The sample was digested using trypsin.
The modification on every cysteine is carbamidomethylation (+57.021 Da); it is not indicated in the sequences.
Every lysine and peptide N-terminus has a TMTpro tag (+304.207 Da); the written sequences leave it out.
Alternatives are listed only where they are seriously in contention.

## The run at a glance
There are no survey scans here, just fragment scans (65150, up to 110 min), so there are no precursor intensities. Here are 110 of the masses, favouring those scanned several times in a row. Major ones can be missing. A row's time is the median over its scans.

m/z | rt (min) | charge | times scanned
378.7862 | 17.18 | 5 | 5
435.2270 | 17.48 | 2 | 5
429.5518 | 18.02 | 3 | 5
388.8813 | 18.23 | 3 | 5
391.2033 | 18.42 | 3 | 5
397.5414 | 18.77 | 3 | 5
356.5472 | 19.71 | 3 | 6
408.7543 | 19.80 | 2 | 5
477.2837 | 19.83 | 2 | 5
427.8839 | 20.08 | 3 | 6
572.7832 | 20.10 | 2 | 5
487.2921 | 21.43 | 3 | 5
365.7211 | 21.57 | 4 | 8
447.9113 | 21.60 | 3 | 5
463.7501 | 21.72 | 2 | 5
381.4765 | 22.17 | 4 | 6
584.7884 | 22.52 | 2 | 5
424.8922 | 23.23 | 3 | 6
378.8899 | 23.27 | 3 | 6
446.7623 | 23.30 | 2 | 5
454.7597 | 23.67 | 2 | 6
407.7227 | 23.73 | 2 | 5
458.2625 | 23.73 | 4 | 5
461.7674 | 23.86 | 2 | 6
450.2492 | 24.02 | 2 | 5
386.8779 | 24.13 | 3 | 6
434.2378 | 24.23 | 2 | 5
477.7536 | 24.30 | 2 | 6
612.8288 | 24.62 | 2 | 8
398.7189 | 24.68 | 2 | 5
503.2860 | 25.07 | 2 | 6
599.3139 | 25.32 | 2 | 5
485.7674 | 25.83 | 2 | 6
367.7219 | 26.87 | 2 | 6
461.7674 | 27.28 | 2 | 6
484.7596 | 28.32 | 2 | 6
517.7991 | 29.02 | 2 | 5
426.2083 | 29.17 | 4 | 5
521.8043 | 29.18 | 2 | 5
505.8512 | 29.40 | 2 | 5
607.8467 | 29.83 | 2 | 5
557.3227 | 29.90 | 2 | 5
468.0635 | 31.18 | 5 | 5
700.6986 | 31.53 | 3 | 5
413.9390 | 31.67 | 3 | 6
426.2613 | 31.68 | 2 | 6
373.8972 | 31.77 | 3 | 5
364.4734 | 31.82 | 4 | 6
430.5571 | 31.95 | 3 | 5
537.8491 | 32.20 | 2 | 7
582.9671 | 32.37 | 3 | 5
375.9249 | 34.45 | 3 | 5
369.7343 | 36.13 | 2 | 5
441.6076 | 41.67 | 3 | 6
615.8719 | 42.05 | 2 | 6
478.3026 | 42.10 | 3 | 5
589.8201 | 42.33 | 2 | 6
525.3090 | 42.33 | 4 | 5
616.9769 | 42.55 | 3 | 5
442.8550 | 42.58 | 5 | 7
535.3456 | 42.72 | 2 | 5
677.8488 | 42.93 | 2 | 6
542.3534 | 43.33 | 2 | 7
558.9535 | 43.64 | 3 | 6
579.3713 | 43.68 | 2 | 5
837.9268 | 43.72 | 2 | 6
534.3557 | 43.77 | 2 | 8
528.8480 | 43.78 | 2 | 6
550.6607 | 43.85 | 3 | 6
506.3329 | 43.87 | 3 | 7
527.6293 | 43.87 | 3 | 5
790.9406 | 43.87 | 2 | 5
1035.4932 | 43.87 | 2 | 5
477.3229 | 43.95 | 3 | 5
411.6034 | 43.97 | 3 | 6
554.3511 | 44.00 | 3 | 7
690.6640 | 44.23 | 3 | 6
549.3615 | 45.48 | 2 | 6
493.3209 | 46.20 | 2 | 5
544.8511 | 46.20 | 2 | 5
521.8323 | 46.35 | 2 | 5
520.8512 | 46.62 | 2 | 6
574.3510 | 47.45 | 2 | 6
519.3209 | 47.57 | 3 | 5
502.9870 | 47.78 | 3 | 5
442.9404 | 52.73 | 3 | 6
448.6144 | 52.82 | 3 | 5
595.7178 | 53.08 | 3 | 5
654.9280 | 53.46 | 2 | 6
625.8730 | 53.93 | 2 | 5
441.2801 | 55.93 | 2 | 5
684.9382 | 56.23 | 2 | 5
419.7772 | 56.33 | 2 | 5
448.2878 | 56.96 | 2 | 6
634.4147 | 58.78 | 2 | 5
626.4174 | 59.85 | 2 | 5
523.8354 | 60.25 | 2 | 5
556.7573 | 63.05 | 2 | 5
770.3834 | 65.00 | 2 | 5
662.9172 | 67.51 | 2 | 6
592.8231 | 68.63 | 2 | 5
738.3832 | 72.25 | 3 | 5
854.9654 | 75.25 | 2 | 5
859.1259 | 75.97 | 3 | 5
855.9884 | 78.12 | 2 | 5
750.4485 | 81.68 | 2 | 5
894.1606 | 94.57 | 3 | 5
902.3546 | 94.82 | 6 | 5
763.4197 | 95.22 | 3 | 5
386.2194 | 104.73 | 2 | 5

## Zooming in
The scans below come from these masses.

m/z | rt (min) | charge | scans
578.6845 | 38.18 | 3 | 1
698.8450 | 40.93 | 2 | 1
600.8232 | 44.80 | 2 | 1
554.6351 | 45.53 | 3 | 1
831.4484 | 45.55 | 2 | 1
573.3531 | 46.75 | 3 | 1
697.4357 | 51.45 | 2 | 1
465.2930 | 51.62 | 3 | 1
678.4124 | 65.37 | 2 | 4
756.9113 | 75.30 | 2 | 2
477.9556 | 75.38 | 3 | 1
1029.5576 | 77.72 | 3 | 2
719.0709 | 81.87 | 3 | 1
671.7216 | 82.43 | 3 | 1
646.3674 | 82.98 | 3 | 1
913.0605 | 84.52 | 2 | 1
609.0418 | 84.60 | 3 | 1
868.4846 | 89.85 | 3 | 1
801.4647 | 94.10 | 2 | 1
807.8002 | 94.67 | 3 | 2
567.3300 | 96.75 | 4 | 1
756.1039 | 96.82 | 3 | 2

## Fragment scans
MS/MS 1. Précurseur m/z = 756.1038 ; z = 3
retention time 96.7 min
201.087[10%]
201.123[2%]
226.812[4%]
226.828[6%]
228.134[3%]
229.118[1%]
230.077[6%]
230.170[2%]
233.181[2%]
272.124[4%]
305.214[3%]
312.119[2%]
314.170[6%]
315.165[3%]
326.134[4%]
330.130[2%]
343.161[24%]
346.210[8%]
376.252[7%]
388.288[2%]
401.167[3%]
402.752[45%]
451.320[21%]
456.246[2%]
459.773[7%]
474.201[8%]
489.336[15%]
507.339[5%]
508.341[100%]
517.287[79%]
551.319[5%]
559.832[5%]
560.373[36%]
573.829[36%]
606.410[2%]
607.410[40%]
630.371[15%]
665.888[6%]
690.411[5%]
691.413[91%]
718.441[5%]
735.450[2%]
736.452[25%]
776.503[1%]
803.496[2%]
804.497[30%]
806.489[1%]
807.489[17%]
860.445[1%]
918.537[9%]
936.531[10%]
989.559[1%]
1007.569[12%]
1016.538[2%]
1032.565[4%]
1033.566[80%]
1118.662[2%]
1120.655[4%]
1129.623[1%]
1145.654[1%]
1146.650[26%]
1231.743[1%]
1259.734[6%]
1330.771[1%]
Fragment matches: y1 (451.32), y2 (508.34), y3 (607.41), y4 (736.45), y5 (807.49), y6 (936.53), y7 (1007.57), y8 (1120.66), b1 (376.25), b2 (489.34), b3 (560.37), b4 (691.41), b5 (804.50), b6 (918.54), b7 (1033.57), b8 (1146.65), b9 (1259.73), b10 (1330.77), y4-H2O (718.44), y7-H2O (989.56), b7-NH3 (1016.54), b8-NH3 (1129.62), a5 (776.50), a8 (1118.66), a9 (1231.74), int. AE (201.09), int. DI-CO (201.12), int. IN (228.13), int. DI (229.12), int. ND (230.08), int. AEA (272.12), int. EAE-H2O (312.12), int. IAE (314.17), int. EAE (330.13), int. IND (343.16), int. AEAE (401.17), int. INDI (456.25), int. MIND (474.20), intact tag (305.21)
Candidate: AIAMINDIIAEAEVGK
Certainty: very strong, 99%
Other candidates: nothing close

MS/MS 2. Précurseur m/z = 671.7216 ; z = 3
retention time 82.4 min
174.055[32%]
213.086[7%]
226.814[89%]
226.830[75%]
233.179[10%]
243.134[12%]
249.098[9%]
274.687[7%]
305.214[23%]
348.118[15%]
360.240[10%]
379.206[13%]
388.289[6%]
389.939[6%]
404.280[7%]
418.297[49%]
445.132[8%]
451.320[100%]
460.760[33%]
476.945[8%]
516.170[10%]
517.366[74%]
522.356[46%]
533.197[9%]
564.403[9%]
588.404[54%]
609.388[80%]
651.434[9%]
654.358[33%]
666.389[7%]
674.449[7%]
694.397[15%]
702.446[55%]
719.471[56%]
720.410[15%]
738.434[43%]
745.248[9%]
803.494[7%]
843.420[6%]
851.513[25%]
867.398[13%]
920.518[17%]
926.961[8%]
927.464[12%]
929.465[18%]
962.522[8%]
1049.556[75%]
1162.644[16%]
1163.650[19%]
Fragment matches: y1 (451.32), y2 (522.36), y3 (609.39), y4 (738.43), y5 (851.51), b1 (418.30), b2 (517.37), b3 (588.40), b4 (702.45), b5 (920.52), b6 (1049.56), b7 (1162.64), a4 (674.45), int. EI (243.13), int. W[Dioxidation]E (348.12), int. ANW[Dioxidation]E (533.20), intact tag (305.21), b7 iso1 (1163.65)
Candidate: IVANW[Dioxidation]EIIESAK
Certainty: strong, 90%
Other candidates: nothing close

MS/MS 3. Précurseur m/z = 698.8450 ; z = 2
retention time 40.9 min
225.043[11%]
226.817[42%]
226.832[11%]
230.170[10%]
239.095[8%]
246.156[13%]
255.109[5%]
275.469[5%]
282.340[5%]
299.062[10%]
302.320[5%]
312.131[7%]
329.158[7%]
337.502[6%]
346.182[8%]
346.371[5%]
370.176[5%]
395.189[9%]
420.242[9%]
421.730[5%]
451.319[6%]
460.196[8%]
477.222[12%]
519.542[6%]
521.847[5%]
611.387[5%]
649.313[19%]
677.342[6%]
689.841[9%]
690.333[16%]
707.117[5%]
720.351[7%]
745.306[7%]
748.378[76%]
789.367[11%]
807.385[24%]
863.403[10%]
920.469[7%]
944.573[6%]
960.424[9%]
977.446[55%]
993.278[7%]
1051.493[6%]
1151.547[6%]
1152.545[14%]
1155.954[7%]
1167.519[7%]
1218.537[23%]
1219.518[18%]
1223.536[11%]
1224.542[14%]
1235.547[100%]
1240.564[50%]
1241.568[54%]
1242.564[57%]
Fragment matches: y3 (346.18), y4 (477.22), y6 (677.34), y7 (748.38), y8 (863.40), y9 (977.45), b1 (420.24), b3 (649.31), b4 (720.35), b5 (807.39), b6 (920.47), b7 (1051.49), y3-NH3 (329.16), y4-NH3 (460.20), y9-NH3 (960.42), b5-H2O (789.37), precursor-H2O²⁺ (689.84), precursor-NH3²⁺ (690.33)
Candidate: DNDASIMGNR
Certainty: very strong, 99%
Other candidates: nothing close

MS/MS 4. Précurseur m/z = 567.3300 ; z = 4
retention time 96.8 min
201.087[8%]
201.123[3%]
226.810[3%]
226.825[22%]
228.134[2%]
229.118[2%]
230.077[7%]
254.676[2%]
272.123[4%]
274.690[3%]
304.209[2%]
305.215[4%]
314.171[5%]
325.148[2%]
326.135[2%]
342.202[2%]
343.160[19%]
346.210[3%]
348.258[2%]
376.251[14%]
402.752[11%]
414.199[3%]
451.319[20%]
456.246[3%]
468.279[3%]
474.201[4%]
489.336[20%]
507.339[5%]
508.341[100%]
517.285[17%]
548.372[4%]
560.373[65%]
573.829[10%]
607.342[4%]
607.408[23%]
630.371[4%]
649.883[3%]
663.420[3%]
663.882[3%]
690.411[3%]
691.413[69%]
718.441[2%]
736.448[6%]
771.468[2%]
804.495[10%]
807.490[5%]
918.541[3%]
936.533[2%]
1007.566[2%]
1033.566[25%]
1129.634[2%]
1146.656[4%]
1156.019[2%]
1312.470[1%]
Same neutral mass as scan 1, at another charge and at about the same time. Recurring here: scan 1's b8, y1, y2, y3, y4, y5, y6 and y7.
Fragment matches: y1 (451.32), y2 (508.34), y2²⁺ (254.68), y3 (607.41), y3²⁺ (304.21), y4 (736.45), y5 (807.49), y6 (936.53), y7 (1007.57), b1 (376.25), b2 (489.34), b3 (560.37), b4 (691.41), b5 (804.50), b6 (918.54), b7 (1033.57), b8 (1146.66), y4-H2O (718.44), b8-NH3 (1129.63), a1 (348.26), a4 (663.42), int. AE (201.09), int. DI-CO (201.12), int. IN (228.13), int. DI (229.12), int. ND (230.08), int. AEA (272.12), int. IAE (314.17), int. DII (342.20), int. IND (343.16), int. INDI (456.25), int. MIND (474.20), intact tag (305.22)
Candidate: AIAMINDIIAEAEVGK
Certainty: very strong, 99%
Other candidates: nothing close

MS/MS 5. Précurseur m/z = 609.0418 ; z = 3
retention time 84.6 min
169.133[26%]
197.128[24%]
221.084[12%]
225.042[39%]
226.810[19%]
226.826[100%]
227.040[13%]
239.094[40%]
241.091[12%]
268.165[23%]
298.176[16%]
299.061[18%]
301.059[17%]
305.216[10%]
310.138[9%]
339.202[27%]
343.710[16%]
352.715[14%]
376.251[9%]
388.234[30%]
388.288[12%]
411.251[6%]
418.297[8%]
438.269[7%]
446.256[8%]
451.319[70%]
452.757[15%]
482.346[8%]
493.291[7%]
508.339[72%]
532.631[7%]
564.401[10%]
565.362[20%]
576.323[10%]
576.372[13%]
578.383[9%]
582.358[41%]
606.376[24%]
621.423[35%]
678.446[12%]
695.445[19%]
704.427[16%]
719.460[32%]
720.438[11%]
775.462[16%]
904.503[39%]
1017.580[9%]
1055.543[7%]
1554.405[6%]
Fragment matches: y1 (451.32), y2 (582.36), y3 (695.45), b1 (418.30), b3 (576.37), b4 (704.43), b5 (775.46), b6 (904.50), b7 (1017.58), intact tag (305.22)
Candidate: IGTQAELLIMK
Certainty: very strong, 99%
Other candidates: nothing close

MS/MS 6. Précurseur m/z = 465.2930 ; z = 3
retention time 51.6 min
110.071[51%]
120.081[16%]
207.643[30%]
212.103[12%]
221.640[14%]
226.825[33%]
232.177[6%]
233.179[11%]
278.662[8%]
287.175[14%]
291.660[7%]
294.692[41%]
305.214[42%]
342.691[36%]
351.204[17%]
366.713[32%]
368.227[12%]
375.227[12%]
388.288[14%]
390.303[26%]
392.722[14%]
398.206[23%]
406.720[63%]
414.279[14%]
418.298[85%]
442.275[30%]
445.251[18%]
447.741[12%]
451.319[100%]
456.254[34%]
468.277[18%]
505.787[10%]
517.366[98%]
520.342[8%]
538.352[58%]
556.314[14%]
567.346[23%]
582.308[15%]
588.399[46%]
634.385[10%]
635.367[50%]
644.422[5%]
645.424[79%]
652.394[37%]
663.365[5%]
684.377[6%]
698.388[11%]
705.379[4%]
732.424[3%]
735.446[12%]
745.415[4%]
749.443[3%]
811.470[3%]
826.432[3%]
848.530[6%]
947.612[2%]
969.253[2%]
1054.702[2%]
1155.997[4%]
Fragment matches: y1 (451.32), y2 (538.35), y3 (652.39), y4 (749.44), y4²⁺ (375.23), b1 (418.30), b2 (517.37), b3 (588.40), b4 (645.42), y2-H2O (520.34), y3-H2O (634.39), y3-NH3 (635.37), y4-NH3 (732.42), y4-NH3²⁺ (366.71), a1 (390.30), int. PN (212.10), intact tag (305.21)
Candidate: LVAGPNSK
Certainty: very strong, 99%
Other candidates: nothing close

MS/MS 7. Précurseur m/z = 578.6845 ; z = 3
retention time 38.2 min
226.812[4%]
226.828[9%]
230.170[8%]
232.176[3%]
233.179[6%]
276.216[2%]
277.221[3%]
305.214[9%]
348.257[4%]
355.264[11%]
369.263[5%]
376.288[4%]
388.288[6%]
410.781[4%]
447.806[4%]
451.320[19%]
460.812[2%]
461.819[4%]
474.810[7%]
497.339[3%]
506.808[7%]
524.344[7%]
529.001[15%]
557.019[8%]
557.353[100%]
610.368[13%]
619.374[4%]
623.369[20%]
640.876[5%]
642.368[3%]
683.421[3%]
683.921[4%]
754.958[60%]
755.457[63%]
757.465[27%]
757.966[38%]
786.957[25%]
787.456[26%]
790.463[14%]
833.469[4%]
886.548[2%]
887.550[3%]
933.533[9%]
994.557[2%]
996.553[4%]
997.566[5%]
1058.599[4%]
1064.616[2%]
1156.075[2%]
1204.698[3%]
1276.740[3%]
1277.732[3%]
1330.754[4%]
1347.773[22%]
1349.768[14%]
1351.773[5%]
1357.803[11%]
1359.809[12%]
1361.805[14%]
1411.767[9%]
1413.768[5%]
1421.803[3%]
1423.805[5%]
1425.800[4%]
Fragment matches: y1 (451.32), y3 (623.37), b1²⁺ (369.26), b3²⁺ (506.81), b6²⁺ (642.37), y5-NH3 (833.47), y6-CH4SO (933.53), precursor-CH4SO³⁺ (557.35), intact tag (305.21)
Candidate: KM[Oxidation]QVGDK
Certainty: strong, 90%
Other candidates: nothing close

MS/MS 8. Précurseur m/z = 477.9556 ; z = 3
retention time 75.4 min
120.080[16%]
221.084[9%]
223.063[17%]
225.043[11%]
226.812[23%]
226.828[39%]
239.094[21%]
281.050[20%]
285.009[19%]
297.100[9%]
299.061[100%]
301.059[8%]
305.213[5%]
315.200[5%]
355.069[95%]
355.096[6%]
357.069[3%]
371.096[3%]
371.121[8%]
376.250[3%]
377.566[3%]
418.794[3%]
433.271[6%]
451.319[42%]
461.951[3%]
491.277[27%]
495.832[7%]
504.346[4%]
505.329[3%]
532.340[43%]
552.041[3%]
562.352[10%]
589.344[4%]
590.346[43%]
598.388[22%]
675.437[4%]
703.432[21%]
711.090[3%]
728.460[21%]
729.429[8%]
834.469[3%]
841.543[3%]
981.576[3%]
Fragment matches: y1 (451.32), y2 (598.39), y3 (729.43), b2 (491.28), b3 (590.35), b4 (703.43), b5 (834.47), a3 (562.35), a4 (675.44), immonium F (120.08), intact tag (305.21)
Candidate: GEVLMFK
Certainty: very strong, 98%
Other candidates: nothing close

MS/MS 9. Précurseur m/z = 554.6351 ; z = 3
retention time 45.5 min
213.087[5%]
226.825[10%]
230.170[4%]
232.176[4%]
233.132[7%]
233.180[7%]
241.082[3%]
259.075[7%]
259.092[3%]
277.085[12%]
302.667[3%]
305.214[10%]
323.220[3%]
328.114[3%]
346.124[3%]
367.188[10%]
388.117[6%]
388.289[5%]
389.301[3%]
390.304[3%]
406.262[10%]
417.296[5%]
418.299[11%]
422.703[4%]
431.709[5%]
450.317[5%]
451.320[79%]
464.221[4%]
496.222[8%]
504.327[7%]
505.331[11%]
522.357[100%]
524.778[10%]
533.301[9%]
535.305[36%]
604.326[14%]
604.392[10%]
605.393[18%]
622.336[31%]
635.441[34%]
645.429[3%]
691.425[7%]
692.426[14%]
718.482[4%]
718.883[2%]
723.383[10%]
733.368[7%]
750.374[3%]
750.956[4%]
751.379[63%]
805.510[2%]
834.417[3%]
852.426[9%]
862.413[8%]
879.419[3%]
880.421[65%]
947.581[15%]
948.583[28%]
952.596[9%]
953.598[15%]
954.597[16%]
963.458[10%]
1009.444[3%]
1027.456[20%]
Fragment matches: y1 (451.32), y2 (522.36), y3 (635.44), b1 (406.26), b2 (535.31), b3 (622.34), b4 (751.38), b5 (880.42), b6 (1027.46), y2-NH3 (505.33), y4-CH4SO (718.48), b3-H2O (604.33), b4-H2O (733.37), b5-H2O (862.41), b6-CH4SO (963.46), b6-H2O (1009.44), a4 (723.38), a5 (852.43), precursor-CH4SO³⁺ (533.30), int. EE-H2O (241.08), int. EM[Oxidation]-H2O (259.08), int. EE (259.09), int. EM[Oxidation] (277.09), int. ESE-H2O (328.11), int. ESE (346.12), intact tag (305.21)
Candidate: TESEEM[Oxidation]LAK
Certainty: very strong, 99%
Other candidates: nothing close

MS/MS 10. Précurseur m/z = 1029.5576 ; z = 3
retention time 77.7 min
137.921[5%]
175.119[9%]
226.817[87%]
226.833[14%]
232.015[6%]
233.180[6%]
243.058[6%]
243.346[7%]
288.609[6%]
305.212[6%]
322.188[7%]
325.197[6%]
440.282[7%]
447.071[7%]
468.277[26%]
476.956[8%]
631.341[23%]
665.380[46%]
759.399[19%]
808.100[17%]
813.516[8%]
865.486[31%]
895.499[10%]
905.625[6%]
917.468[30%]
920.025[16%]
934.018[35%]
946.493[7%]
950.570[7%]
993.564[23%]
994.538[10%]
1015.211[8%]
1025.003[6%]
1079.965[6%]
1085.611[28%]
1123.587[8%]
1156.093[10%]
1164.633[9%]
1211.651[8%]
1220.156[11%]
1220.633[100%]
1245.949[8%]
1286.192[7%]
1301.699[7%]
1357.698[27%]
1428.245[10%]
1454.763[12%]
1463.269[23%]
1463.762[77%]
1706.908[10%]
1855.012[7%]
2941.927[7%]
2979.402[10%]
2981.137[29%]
Fragment matches: y1 (175.12), y2 (322.19), y5 (665.38), y8 (994.54), y9 (1123.59), y10 (1220.63), y11 (1357.70), y12²⁺ (895.50), y14²⁺ (993.56), y16²⁺ (1085.61), y18²⁺ (1164.63), b1 (468.28), b2 (631.34), b3 (759.40), b5 (917.47), b10²⁺ (865.49), b11²⁺ (934.02), b16²⁺ (1211.65), y19-NH3²⁺ (1220.16), y20-NH3²⁺ (1301.70), a1 (440.28), int. PSPVK (813.52), int. PSPVKH (950.57), intact tag (305.21)
Candidate: YYQGTPSPVKHPELTDMVIFR
Certainty: very strong, 99%
Other candidates: nothing close

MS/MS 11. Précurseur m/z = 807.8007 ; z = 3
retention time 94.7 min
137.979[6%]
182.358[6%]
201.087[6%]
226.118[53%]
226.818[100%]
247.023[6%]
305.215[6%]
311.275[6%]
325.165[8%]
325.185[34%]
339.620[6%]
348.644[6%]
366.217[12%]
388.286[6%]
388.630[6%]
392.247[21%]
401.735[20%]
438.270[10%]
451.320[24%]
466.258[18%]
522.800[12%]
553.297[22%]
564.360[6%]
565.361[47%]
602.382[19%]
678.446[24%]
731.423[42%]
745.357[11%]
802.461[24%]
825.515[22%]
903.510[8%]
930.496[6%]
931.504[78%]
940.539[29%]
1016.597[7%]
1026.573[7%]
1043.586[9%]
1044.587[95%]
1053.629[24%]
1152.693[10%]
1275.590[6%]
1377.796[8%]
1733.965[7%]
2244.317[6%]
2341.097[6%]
Fragment matches: y1 (451.32), y2 (565.36), y3 (678.45), y4 (825.52), y5 (940.54), y6 (1053.63), y7 (1152.69), y9 (1377.80), b1 (392.25), b3 (602.38), b4 (731.42), b5 (802.46), b6 (931.50), b7 (1044.59), b7-H2O (1026.57), a6 (903.51), a7 (1016.60), int. EA (201.09), int. PQ (226.12), int. PQV (325.19), int. LPQV (438.27), int. PQVLD (553.30), intact tag (305.22)
Candidate: SPLEAELPQVLDFLNK
Certainty: very strong, 99%
Other candidates: nothing close

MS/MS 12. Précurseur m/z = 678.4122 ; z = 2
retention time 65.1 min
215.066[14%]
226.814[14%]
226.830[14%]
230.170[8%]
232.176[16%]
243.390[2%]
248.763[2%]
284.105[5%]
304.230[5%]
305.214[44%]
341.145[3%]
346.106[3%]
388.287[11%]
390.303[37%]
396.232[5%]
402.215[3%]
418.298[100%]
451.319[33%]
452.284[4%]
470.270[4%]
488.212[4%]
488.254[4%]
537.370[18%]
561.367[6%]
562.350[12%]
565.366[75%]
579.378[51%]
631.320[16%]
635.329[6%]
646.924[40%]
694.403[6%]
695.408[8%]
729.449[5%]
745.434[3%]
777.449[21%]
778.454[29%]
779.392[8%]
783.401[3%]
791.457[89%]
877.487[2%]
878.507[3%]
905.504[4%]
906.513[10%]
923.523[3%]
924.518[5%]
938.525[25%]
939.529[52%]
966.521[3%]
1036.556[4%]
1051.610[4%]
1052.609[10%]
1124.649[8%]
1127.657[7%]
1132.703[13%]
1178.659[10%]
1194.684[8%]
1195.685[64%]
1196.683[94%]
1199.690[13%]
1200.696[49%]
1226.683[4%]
Fragment matches: y1 (451.32), y3 (565.37), y6 (938.53), b1 (418.30), b3 (694.40), b4 (791.46), b6 (905.50), a1 (390.30), intact tag (305.21)
Candidate: LEFPGGK
Certainty: weak, 40%
Other candidates: nothing close

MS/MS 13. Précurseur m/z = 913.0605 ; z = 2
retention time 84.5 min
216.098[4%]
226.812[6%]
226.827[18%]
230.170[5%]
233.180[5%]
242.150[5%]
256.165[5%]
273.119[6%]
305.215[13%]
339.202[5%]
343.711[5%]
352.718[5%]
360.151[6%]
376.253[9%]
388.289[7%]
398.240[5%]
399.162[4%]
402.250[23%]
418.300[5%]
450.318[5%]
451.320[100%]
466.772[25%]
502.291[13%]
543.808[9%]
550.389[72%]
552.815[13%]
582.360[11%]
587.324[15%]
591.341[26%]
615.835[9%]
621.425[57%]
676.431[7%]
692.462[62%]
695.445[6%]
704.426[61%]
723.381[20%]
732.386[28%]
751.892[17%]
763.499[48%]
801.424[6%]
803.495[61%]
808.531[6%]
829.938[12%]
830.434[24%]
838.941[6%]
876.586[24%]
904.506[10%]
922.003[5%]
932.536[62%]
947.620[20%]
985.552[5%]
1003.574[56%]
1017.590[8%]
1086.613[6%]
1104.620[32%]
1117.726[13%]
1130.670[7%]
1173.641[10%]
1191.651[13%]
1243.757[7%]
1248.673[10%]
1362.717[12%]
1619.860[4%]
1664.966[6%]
Same neutral mass as scan 5, in a different charge state and at about the same time. The peaks in common include scan 5's b1, b4, b6, b7, y1, y2 and y3.
Fragment matches: y1 (451.32), y2 (582.36), y3 (695.45), y4 (808.53), b1 (418.30), b4 (704.43), b6 (904.51), b7 (1017.59), b8 (1130.67), b9 (1243.76), a4 (676.43), intact tag (305.22)
Candidate: IGTQAELLIMK
Certainty: very strong, 99%
Other candidates: nothing close
Looks chimeric with: AGGTIVEATSGNTGVGLALAAAVK (3+, m/z 912.86): y2 (550.39), b4 (591.34), y3 (621.43), y4 (692.46), y5 (763.50), b6 (803.50), y6 (876.59), b7 (932.54), y7 (947.62), b8 (1003.57), b9 (1104.62), y9 (1117.73), b10 (1191.65), b11 (1248.67), b12 (1362.72), b15 (1619.86)

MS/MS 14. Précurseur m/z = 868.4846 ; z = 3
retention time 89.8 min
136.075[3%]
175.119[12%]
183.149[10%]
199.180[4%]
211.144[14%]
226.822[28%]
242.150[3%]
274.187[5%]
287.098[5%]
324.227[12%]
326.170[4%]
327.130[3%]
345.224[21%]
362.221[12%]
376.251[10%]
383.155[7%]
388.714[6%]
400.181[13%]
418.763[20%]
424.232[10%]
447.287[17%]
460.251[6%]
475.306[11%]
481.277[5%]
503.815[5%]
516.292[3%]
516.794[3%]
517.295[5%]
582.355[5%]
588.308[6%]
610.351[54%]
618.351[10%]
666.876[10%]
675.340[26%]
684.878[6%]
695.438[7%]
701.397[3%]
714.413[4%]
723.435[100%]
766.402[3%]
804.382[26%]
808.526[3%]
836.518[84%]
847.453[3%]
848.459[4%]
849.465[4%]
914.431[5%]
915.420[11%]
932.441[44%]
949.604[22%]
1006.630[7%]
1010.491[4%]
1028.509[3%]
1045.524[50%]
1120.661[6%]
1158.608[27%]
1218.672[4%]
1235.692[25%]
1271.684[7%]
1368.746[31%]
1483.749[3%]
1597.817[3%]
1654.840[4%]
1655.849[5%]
Fragment matches: y1 (175.12), y2 (274.19), y3 (345.22), y4 (460.25), y5 (588.31), y6 (675.34), y7 (804.38), y8 (932.44), y9 (1045.52), y10 (1158.61), y11 (1271.68), y12 (1368.75), y12²⁺ (684.88), y14 (1597.82), y15 (1654.84), b1 (376.25), b2 (447.29), b3 (610.35), b4 (723.44), b5 (836.52), b6 (949.60), b7 (1006.63), b8 (1120.66), b9 (1235.69), y8-H2O (914.43), y8-NH3 (915.42), b9-NH3 (1218.67), a3 (582.36), a4 (695.44), a5 (808.53), int. PL-CO (183.15), int. PL (211.14), int. LQ (242.15), int. GND (287.10), int. PLL (324.23), int. DPL (326.17), int. NDP (327.13), int. LGND (400.18), immonium Y (136.08), y15 iso1 (1655.85)
Candidate: AAYLLLGNDPLLLQESQDAVR
Certainty: very strong, 99%
Other candidates: nothing close

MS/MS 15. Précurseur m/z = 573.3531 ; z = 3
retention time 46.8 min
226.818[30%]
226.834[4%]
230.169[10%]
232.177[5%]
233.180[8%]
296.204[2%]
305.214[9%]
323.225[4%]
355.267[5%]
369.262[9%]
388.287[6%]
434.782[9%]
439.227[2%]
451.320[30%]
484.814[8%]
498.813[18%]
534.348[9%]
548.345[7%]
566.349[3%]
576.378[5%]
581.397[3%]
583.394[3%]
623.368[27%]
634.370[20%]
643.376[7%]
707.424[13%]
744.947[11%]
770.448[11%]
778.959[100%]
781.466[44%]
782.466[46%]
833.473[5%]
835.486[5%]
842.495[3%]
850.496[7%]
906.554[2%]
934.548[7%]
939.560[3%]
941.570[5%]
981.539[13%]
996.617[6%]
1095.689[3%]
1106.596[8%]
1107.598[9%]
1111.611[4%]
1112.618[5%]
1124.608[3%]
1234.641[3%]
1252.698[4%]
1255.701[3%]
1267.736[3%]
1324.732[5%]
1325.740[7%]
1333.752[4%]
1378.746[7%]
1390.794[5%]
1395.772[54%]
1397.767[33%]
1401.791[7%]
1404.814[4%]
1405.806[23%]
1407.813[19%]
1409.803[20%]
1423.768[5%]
Relative to scan 7, the neutral mass is about 15.99 Da lighter. The peaks in common include that scan's b1²⁺, y1 and y3. Shifted by that mass, divided by the ion's charge: scan 7's b3²⁺ to 498.81, b6²⁺ to 634.37.
Fragment matches: y1 (451.32), y2 (566.35), y3 (623.37), y5 (850.50), y6 (981.54), b1²⁺ (369.26), b2²⁺ (434.78), b3 (996.62), b3²⁺ (498.81), b4 (1095.69), b4²⁺ (548.35), b6 (1267.74), b6²⁺ (634.37), y5-NH3 (833.47), intact tag (305.21)
Candidate: KMQVGDK
Certainty: very strong, 99%
Other candidates: nothing close

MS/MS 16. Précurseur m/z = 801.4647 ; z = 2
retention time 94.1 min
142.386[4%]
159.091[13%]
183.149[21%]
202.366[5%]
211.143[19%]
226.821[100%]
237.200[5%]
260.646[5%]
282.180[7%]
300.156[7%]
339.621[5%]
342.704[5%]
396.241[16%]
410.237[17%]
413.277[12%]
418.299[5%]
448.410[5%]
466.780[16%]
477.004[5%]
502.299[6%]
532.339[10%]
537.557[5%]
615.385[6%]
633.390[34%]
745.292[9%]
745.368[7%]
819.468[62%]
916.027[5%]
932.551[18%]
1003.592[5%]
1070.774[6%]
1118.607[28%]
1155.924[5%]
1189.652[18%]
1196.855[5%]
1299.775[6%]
Fragment matches: y4 (413.28), b1 (418.30), b2 (532.34), b3 (633.39), b4 (819.47), b5 (932.55), b6 (1003.59), b7 (1118.61), b8 (1189.65), int. PI-CO (183.15), int. PI (211.14), int. API (282.18), int. IAD (300.16), immonium W (159.09)
Candidate: LNTWIADAPIAL
Certainty: very strong, 99%
Other candidates: nothing close

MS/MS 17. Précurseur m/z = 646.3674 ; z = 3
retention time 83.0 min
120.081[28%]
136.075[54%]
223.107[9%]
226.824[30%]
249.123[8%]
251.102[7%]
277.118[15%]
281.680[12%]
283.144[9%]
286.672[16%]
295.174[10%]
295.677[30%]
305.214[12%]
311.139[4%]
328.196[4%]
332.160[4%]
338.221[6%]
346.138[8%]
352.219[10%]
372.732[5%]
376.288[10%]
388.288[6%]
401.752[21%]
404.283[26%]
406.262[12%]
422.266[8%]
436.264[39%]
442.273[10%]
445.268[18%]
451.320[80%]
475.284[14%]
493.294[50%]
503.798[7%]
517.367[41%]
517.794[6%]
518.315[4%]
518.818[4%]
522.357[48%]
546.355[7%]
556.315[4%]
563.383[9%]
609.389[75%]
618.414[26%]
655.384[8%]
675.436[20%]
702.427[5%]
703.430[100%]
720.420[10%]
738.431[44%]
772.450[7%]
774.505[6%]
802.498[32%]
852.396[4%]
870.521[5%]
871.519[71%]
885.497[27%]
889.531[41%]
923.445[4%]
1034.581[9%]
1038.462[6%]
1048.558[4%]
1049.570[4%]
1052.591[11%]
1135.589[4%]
Fragment matches: y1 (451.32), y2 (522.36), y3 (609.39), y4 (738.43), y5 (885.50), y6 (1048.56), y7 (1135.59), b1 (406.26), b2 (493.29), b4 (703.43), b5 (802.50), b6 (889.53), b7 (1052.59), y4-H2O (720.42), b2-H2O (475.28), b6-H2O (871.52), b7-H2O (1034.58), a4 (675.44), a5 (774.51), int. SY-CO (223.11), int. FE-CO (249.12), int. SY (251.10), int. FE (277.12), int. YF-CO (283.14), int. YF (311.14), immonium F (120.08), immonium Y (136.08), intact tag (305.21), y6 iso1 (1049.57)
Candidate: TSPIVSYFESAK
Certainty: very strong, 99%
Other candidates: nothing close

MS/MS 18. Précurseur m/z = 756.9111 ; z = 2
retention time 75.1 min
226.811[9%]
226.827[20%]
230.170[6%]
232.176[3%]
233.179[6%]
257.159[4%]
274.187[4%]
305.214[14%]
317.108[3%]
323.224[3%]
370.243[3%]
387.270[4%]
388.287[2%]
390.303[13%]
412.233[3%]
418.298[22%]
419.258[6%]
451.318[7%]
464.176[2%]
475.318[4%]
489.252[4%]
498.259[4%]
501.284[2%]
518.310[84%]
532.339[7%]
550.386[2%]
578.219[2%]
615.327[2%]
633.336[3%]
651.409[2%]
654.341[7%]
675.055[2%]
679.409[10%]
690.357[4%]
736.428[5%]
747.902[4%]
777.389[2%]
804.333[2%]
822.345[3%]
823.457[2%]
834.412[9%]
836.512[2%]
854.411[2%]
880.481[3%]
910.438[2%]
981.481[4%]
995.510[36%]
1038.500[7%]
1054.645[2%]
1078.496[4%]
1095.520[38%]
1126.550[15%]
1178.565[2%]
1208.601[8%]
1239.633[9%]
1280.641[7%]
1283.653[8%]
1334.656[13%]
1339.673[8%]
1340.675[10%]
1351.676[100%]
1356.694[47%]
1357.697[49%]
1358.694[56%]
Fragment matches: y2 (274.19), y3 (387.27), y4 (518.31), y5 (633.34), y6 (690.36), y7 (777.39), y8 (834.41), y9 (981.48), y10 (1038.50), y11 (1095.52), b1 (418.30), b2 (475.32), b3 (532.34), b4 (679.41), b5 (736.43), b6 (823.46), b7 (880.48), b8 (995.51), b9 (1126.55), b10 (1239.63), y2-NH3 (257.16), y3-NH3 (370.24), y4-NH3 (501.28), y5-H2O (615.33), y11-NH3 (1078.50), a1 (390.30), a4 (651.41), precursor-H2O²⁺ (747.90), int. GSGD (317.11), intact tag (305.21)
Candidate: LGGFGSGDMLVR
Certainty: very strong, 99%
Other candidates: nothing close

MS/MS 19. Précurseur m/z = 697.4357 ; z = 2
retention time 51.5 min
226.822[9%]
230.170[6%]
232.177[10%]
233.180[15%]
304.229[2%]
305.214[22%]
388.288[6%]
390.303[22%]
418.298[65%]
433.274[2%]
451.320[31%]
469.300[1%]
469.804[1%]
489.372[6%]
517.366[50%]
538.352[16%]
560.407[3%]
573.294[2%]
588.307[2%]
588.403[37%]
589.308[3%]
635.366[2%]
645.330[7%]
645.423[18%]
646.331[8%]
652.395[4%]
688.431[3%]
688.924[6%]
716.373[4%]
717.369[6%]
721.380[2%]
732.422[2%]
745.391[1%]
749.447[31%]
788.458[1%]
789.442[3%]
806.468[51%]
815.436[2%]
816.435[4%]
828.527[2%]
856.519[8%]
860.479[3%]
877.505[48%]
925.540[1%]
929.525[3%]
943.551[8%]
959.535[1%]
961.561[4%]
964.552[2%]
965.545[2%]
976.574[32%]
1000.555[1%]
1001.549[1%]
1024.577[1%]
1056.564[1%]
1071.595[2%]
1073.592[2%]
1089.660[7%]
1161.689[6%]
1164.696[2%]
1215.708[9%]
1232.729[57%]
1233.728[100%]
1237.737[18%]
Same neutral mass as scan 6, in a different charge state and at about the same time. The peaks in common include scan 6's b1, b2, b3, b4, y1, y2, y3 and y4.
Fragment matches: y1 (451.32), y2 (538.35), y3 (652.40), y4 (749.45), y5 (806.47), y6 (877.51), y7 (976.57), b1 (418.30), b2 (517.37), b3 (588.40), b4 (645.42), b6 (856.52), b7 (943.55), y3-NH3 (635.37), y4-NH3 (732.42), y5-H2O (788.46), y5-NH3 (789.44), y6-NH3 (860.48), b7-H2O (925.54), a1 (390.30), a2 (489.37), a3 (560.41), a6 (828.53), precursor-H2O²⁺ (688.43), precursor-NH3²⁺ (688.92), intact tag (305.21)
Candidate: LVAGPNSK
Certainty: very strong, 99%
Other candidates: nothing close

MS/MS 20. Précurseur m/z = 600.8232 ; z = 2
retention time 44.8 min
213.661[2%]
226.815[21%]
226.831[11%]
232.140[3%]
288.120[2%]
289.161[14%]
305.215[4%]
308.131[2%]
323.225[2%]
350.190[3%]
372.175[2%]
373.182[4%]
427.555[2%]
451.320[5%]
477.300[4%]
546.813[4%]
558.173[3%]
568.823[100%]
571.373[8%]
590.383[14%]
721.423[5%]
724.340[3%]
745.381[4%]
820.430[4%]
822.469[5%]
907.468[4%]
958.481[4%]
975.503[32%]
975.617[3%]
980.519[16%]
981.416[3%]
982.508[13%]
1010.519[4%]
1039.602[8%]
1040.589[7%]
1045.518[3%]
Fragment matches: y2 (232.14), y6 (724.34), b2 (477.30), b3 (590.38), b4 (721.42), b5 (822.47), precursor-CH4SO²⁺ (568.82), intact tag (305.22)
Candidate: TALMTM[Oxidation]GR
Certainty: weak, 60%
Other candidates: TAIMTM[Oxidation]GR (very weak, 30%)
The I/L forms fit the peaks equally well.

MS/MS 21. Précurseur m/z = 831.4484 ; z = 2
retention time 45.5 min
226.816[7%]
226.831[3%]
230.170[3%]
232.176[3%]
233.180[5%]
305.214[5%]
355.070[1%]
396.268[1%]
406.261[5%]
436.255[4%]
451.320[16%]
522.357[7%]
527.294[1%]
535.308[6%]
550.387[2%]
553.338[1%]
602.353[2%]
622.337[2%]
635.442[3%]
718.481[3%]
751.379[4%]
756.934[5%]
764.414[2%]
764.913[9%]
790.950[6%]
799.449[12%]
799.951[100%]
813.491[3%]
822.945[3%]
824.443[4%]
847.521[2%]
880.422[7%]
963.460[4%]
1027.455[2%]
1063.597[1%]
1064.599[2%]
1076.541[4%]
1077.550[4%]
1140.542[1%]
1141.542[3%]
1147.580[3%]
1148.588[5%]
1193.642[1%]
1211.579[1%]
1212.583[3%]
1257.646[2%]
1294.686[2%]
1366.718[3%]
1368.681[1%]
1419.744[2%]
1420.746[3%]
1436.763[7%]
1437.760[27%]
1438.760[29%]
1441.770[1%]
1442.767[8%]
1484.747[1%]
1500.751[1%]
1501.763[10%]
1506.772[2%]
The same neutral mass as scan 9, at another charge and at about the same time. The peaks in common include scan 9's b2, b3, b4, b5, b6, y1, y2 and y3.
Fragment matches: y1 (451.32), y2 (522.36), y3 (635.44), b1 (406.26), b2 (535.31), b3 (622.34), b4 (751.38), b5 (880.42), b6 (1027.46), b7 (1140.54), b8 (1211.58), y4-CH4SO (718.48), y5-CH4SO (847.52), y7-CH4SO (1063.60), b6-CH4SO (963.46), b7-CH4SO (1076.54), b8-CH4SO (1147.58), precursor-CH4SO²⁺ (799.45), intact tag (305.21), b7-CH4SO iso1 (1077.55)
Candidate: TESEEM[Oxidation]LAK
Certainty: very strong, 99%
Other candidates: nothing close

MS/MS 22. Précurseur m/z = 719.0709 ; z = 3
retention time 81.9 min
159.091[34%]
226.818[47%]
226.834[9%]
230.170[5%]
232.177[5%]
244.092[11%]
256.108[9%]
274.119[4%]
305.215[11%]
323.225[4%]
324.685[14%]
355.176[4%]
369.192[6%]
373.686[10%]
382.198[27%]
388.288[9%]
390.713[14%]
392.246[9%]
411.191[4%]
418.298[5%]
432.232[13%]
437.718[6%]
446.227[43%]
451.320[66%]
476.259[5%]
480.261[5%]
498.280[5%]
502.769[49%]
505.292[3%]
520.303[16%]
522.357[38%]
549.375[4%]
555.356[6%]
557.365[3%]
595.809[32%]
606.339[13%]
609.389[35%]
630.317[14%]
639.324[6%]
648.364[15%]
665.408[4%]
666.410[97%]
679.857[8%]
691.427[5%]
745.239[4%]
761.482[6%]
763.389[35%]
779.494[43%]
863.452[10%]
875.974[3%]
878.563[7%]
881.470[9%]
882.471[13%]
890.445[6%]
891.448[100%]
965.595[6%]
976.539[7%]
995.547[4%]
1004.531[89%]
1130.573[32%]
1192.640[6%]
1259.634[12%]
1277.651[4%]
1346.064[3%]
Fragment matches: y1 (451.32), y2 (522.36), y3 (609.39), y4 (666.41), y5 (779.49), y6 (878.56), y7 (965.60), b1 (392.25), b2 (520.30), b3 (648.36), b4 (763.39), b5 (891.45), b6 (1004.53), b8 (1277.65), y5-H2O (761.48), b8-H2O (1259.63), a5 (863.45), a6 (976.54), int. QD (244.09), int. WS-H2O (256.11), int. WS (274.12), immonium W (159.09), intact tag (305.22)
Candidate: SQQDQIWSVLGSAK
Certainty: very strong, 99%
Other candidates: nothing close

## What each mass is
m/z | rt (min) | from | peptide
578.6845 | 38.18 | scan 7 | KM[Oxidation]QVGDK
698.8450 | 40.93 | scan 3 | DNDASIMGNR
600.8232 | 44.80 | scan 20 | TALMTM[Oxidation]GR (I or L uncertain)
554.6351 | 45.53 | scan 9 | TESEEM[Oxidation]LAK
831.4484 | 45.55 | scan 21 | TESEEM[Oxidation]LAK
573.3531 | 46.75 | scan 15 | KMQVGDK
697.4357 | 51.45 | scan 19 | LVAGPNSK
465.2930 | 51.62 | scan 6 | LVAGPNSK
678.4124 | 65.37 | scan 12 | LEFPGGK (only a guess)
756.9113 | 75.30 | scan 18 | LGGFGSGDMLVR
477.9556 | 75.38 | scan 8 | GEVLMFK
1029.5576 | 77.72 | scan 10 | YYQGTPSPVKHPELTDMVIFR
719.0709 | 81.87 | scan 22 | SQQDQIWSVLGSAK
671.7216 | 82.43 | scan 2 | IVANW[Dioxidation]EIIESAK
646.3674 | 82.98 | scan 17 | TSPIVSYFESAK
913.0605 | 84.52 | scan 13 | IGTQAELLIMK
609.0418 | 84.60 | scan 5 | IGTQAELLIMK
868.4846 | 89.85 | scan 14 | AAYLLLGNDPLLLQESQDAVR
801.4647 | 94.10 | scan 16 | LNTWIADAPIAL
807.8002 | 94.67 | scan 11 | SPLEAELPQVLDFLNK
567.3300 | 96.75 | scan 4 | AIAMINDIIAEAEVGK
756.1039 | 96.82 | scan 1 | AIAMINDIIAEAEVGK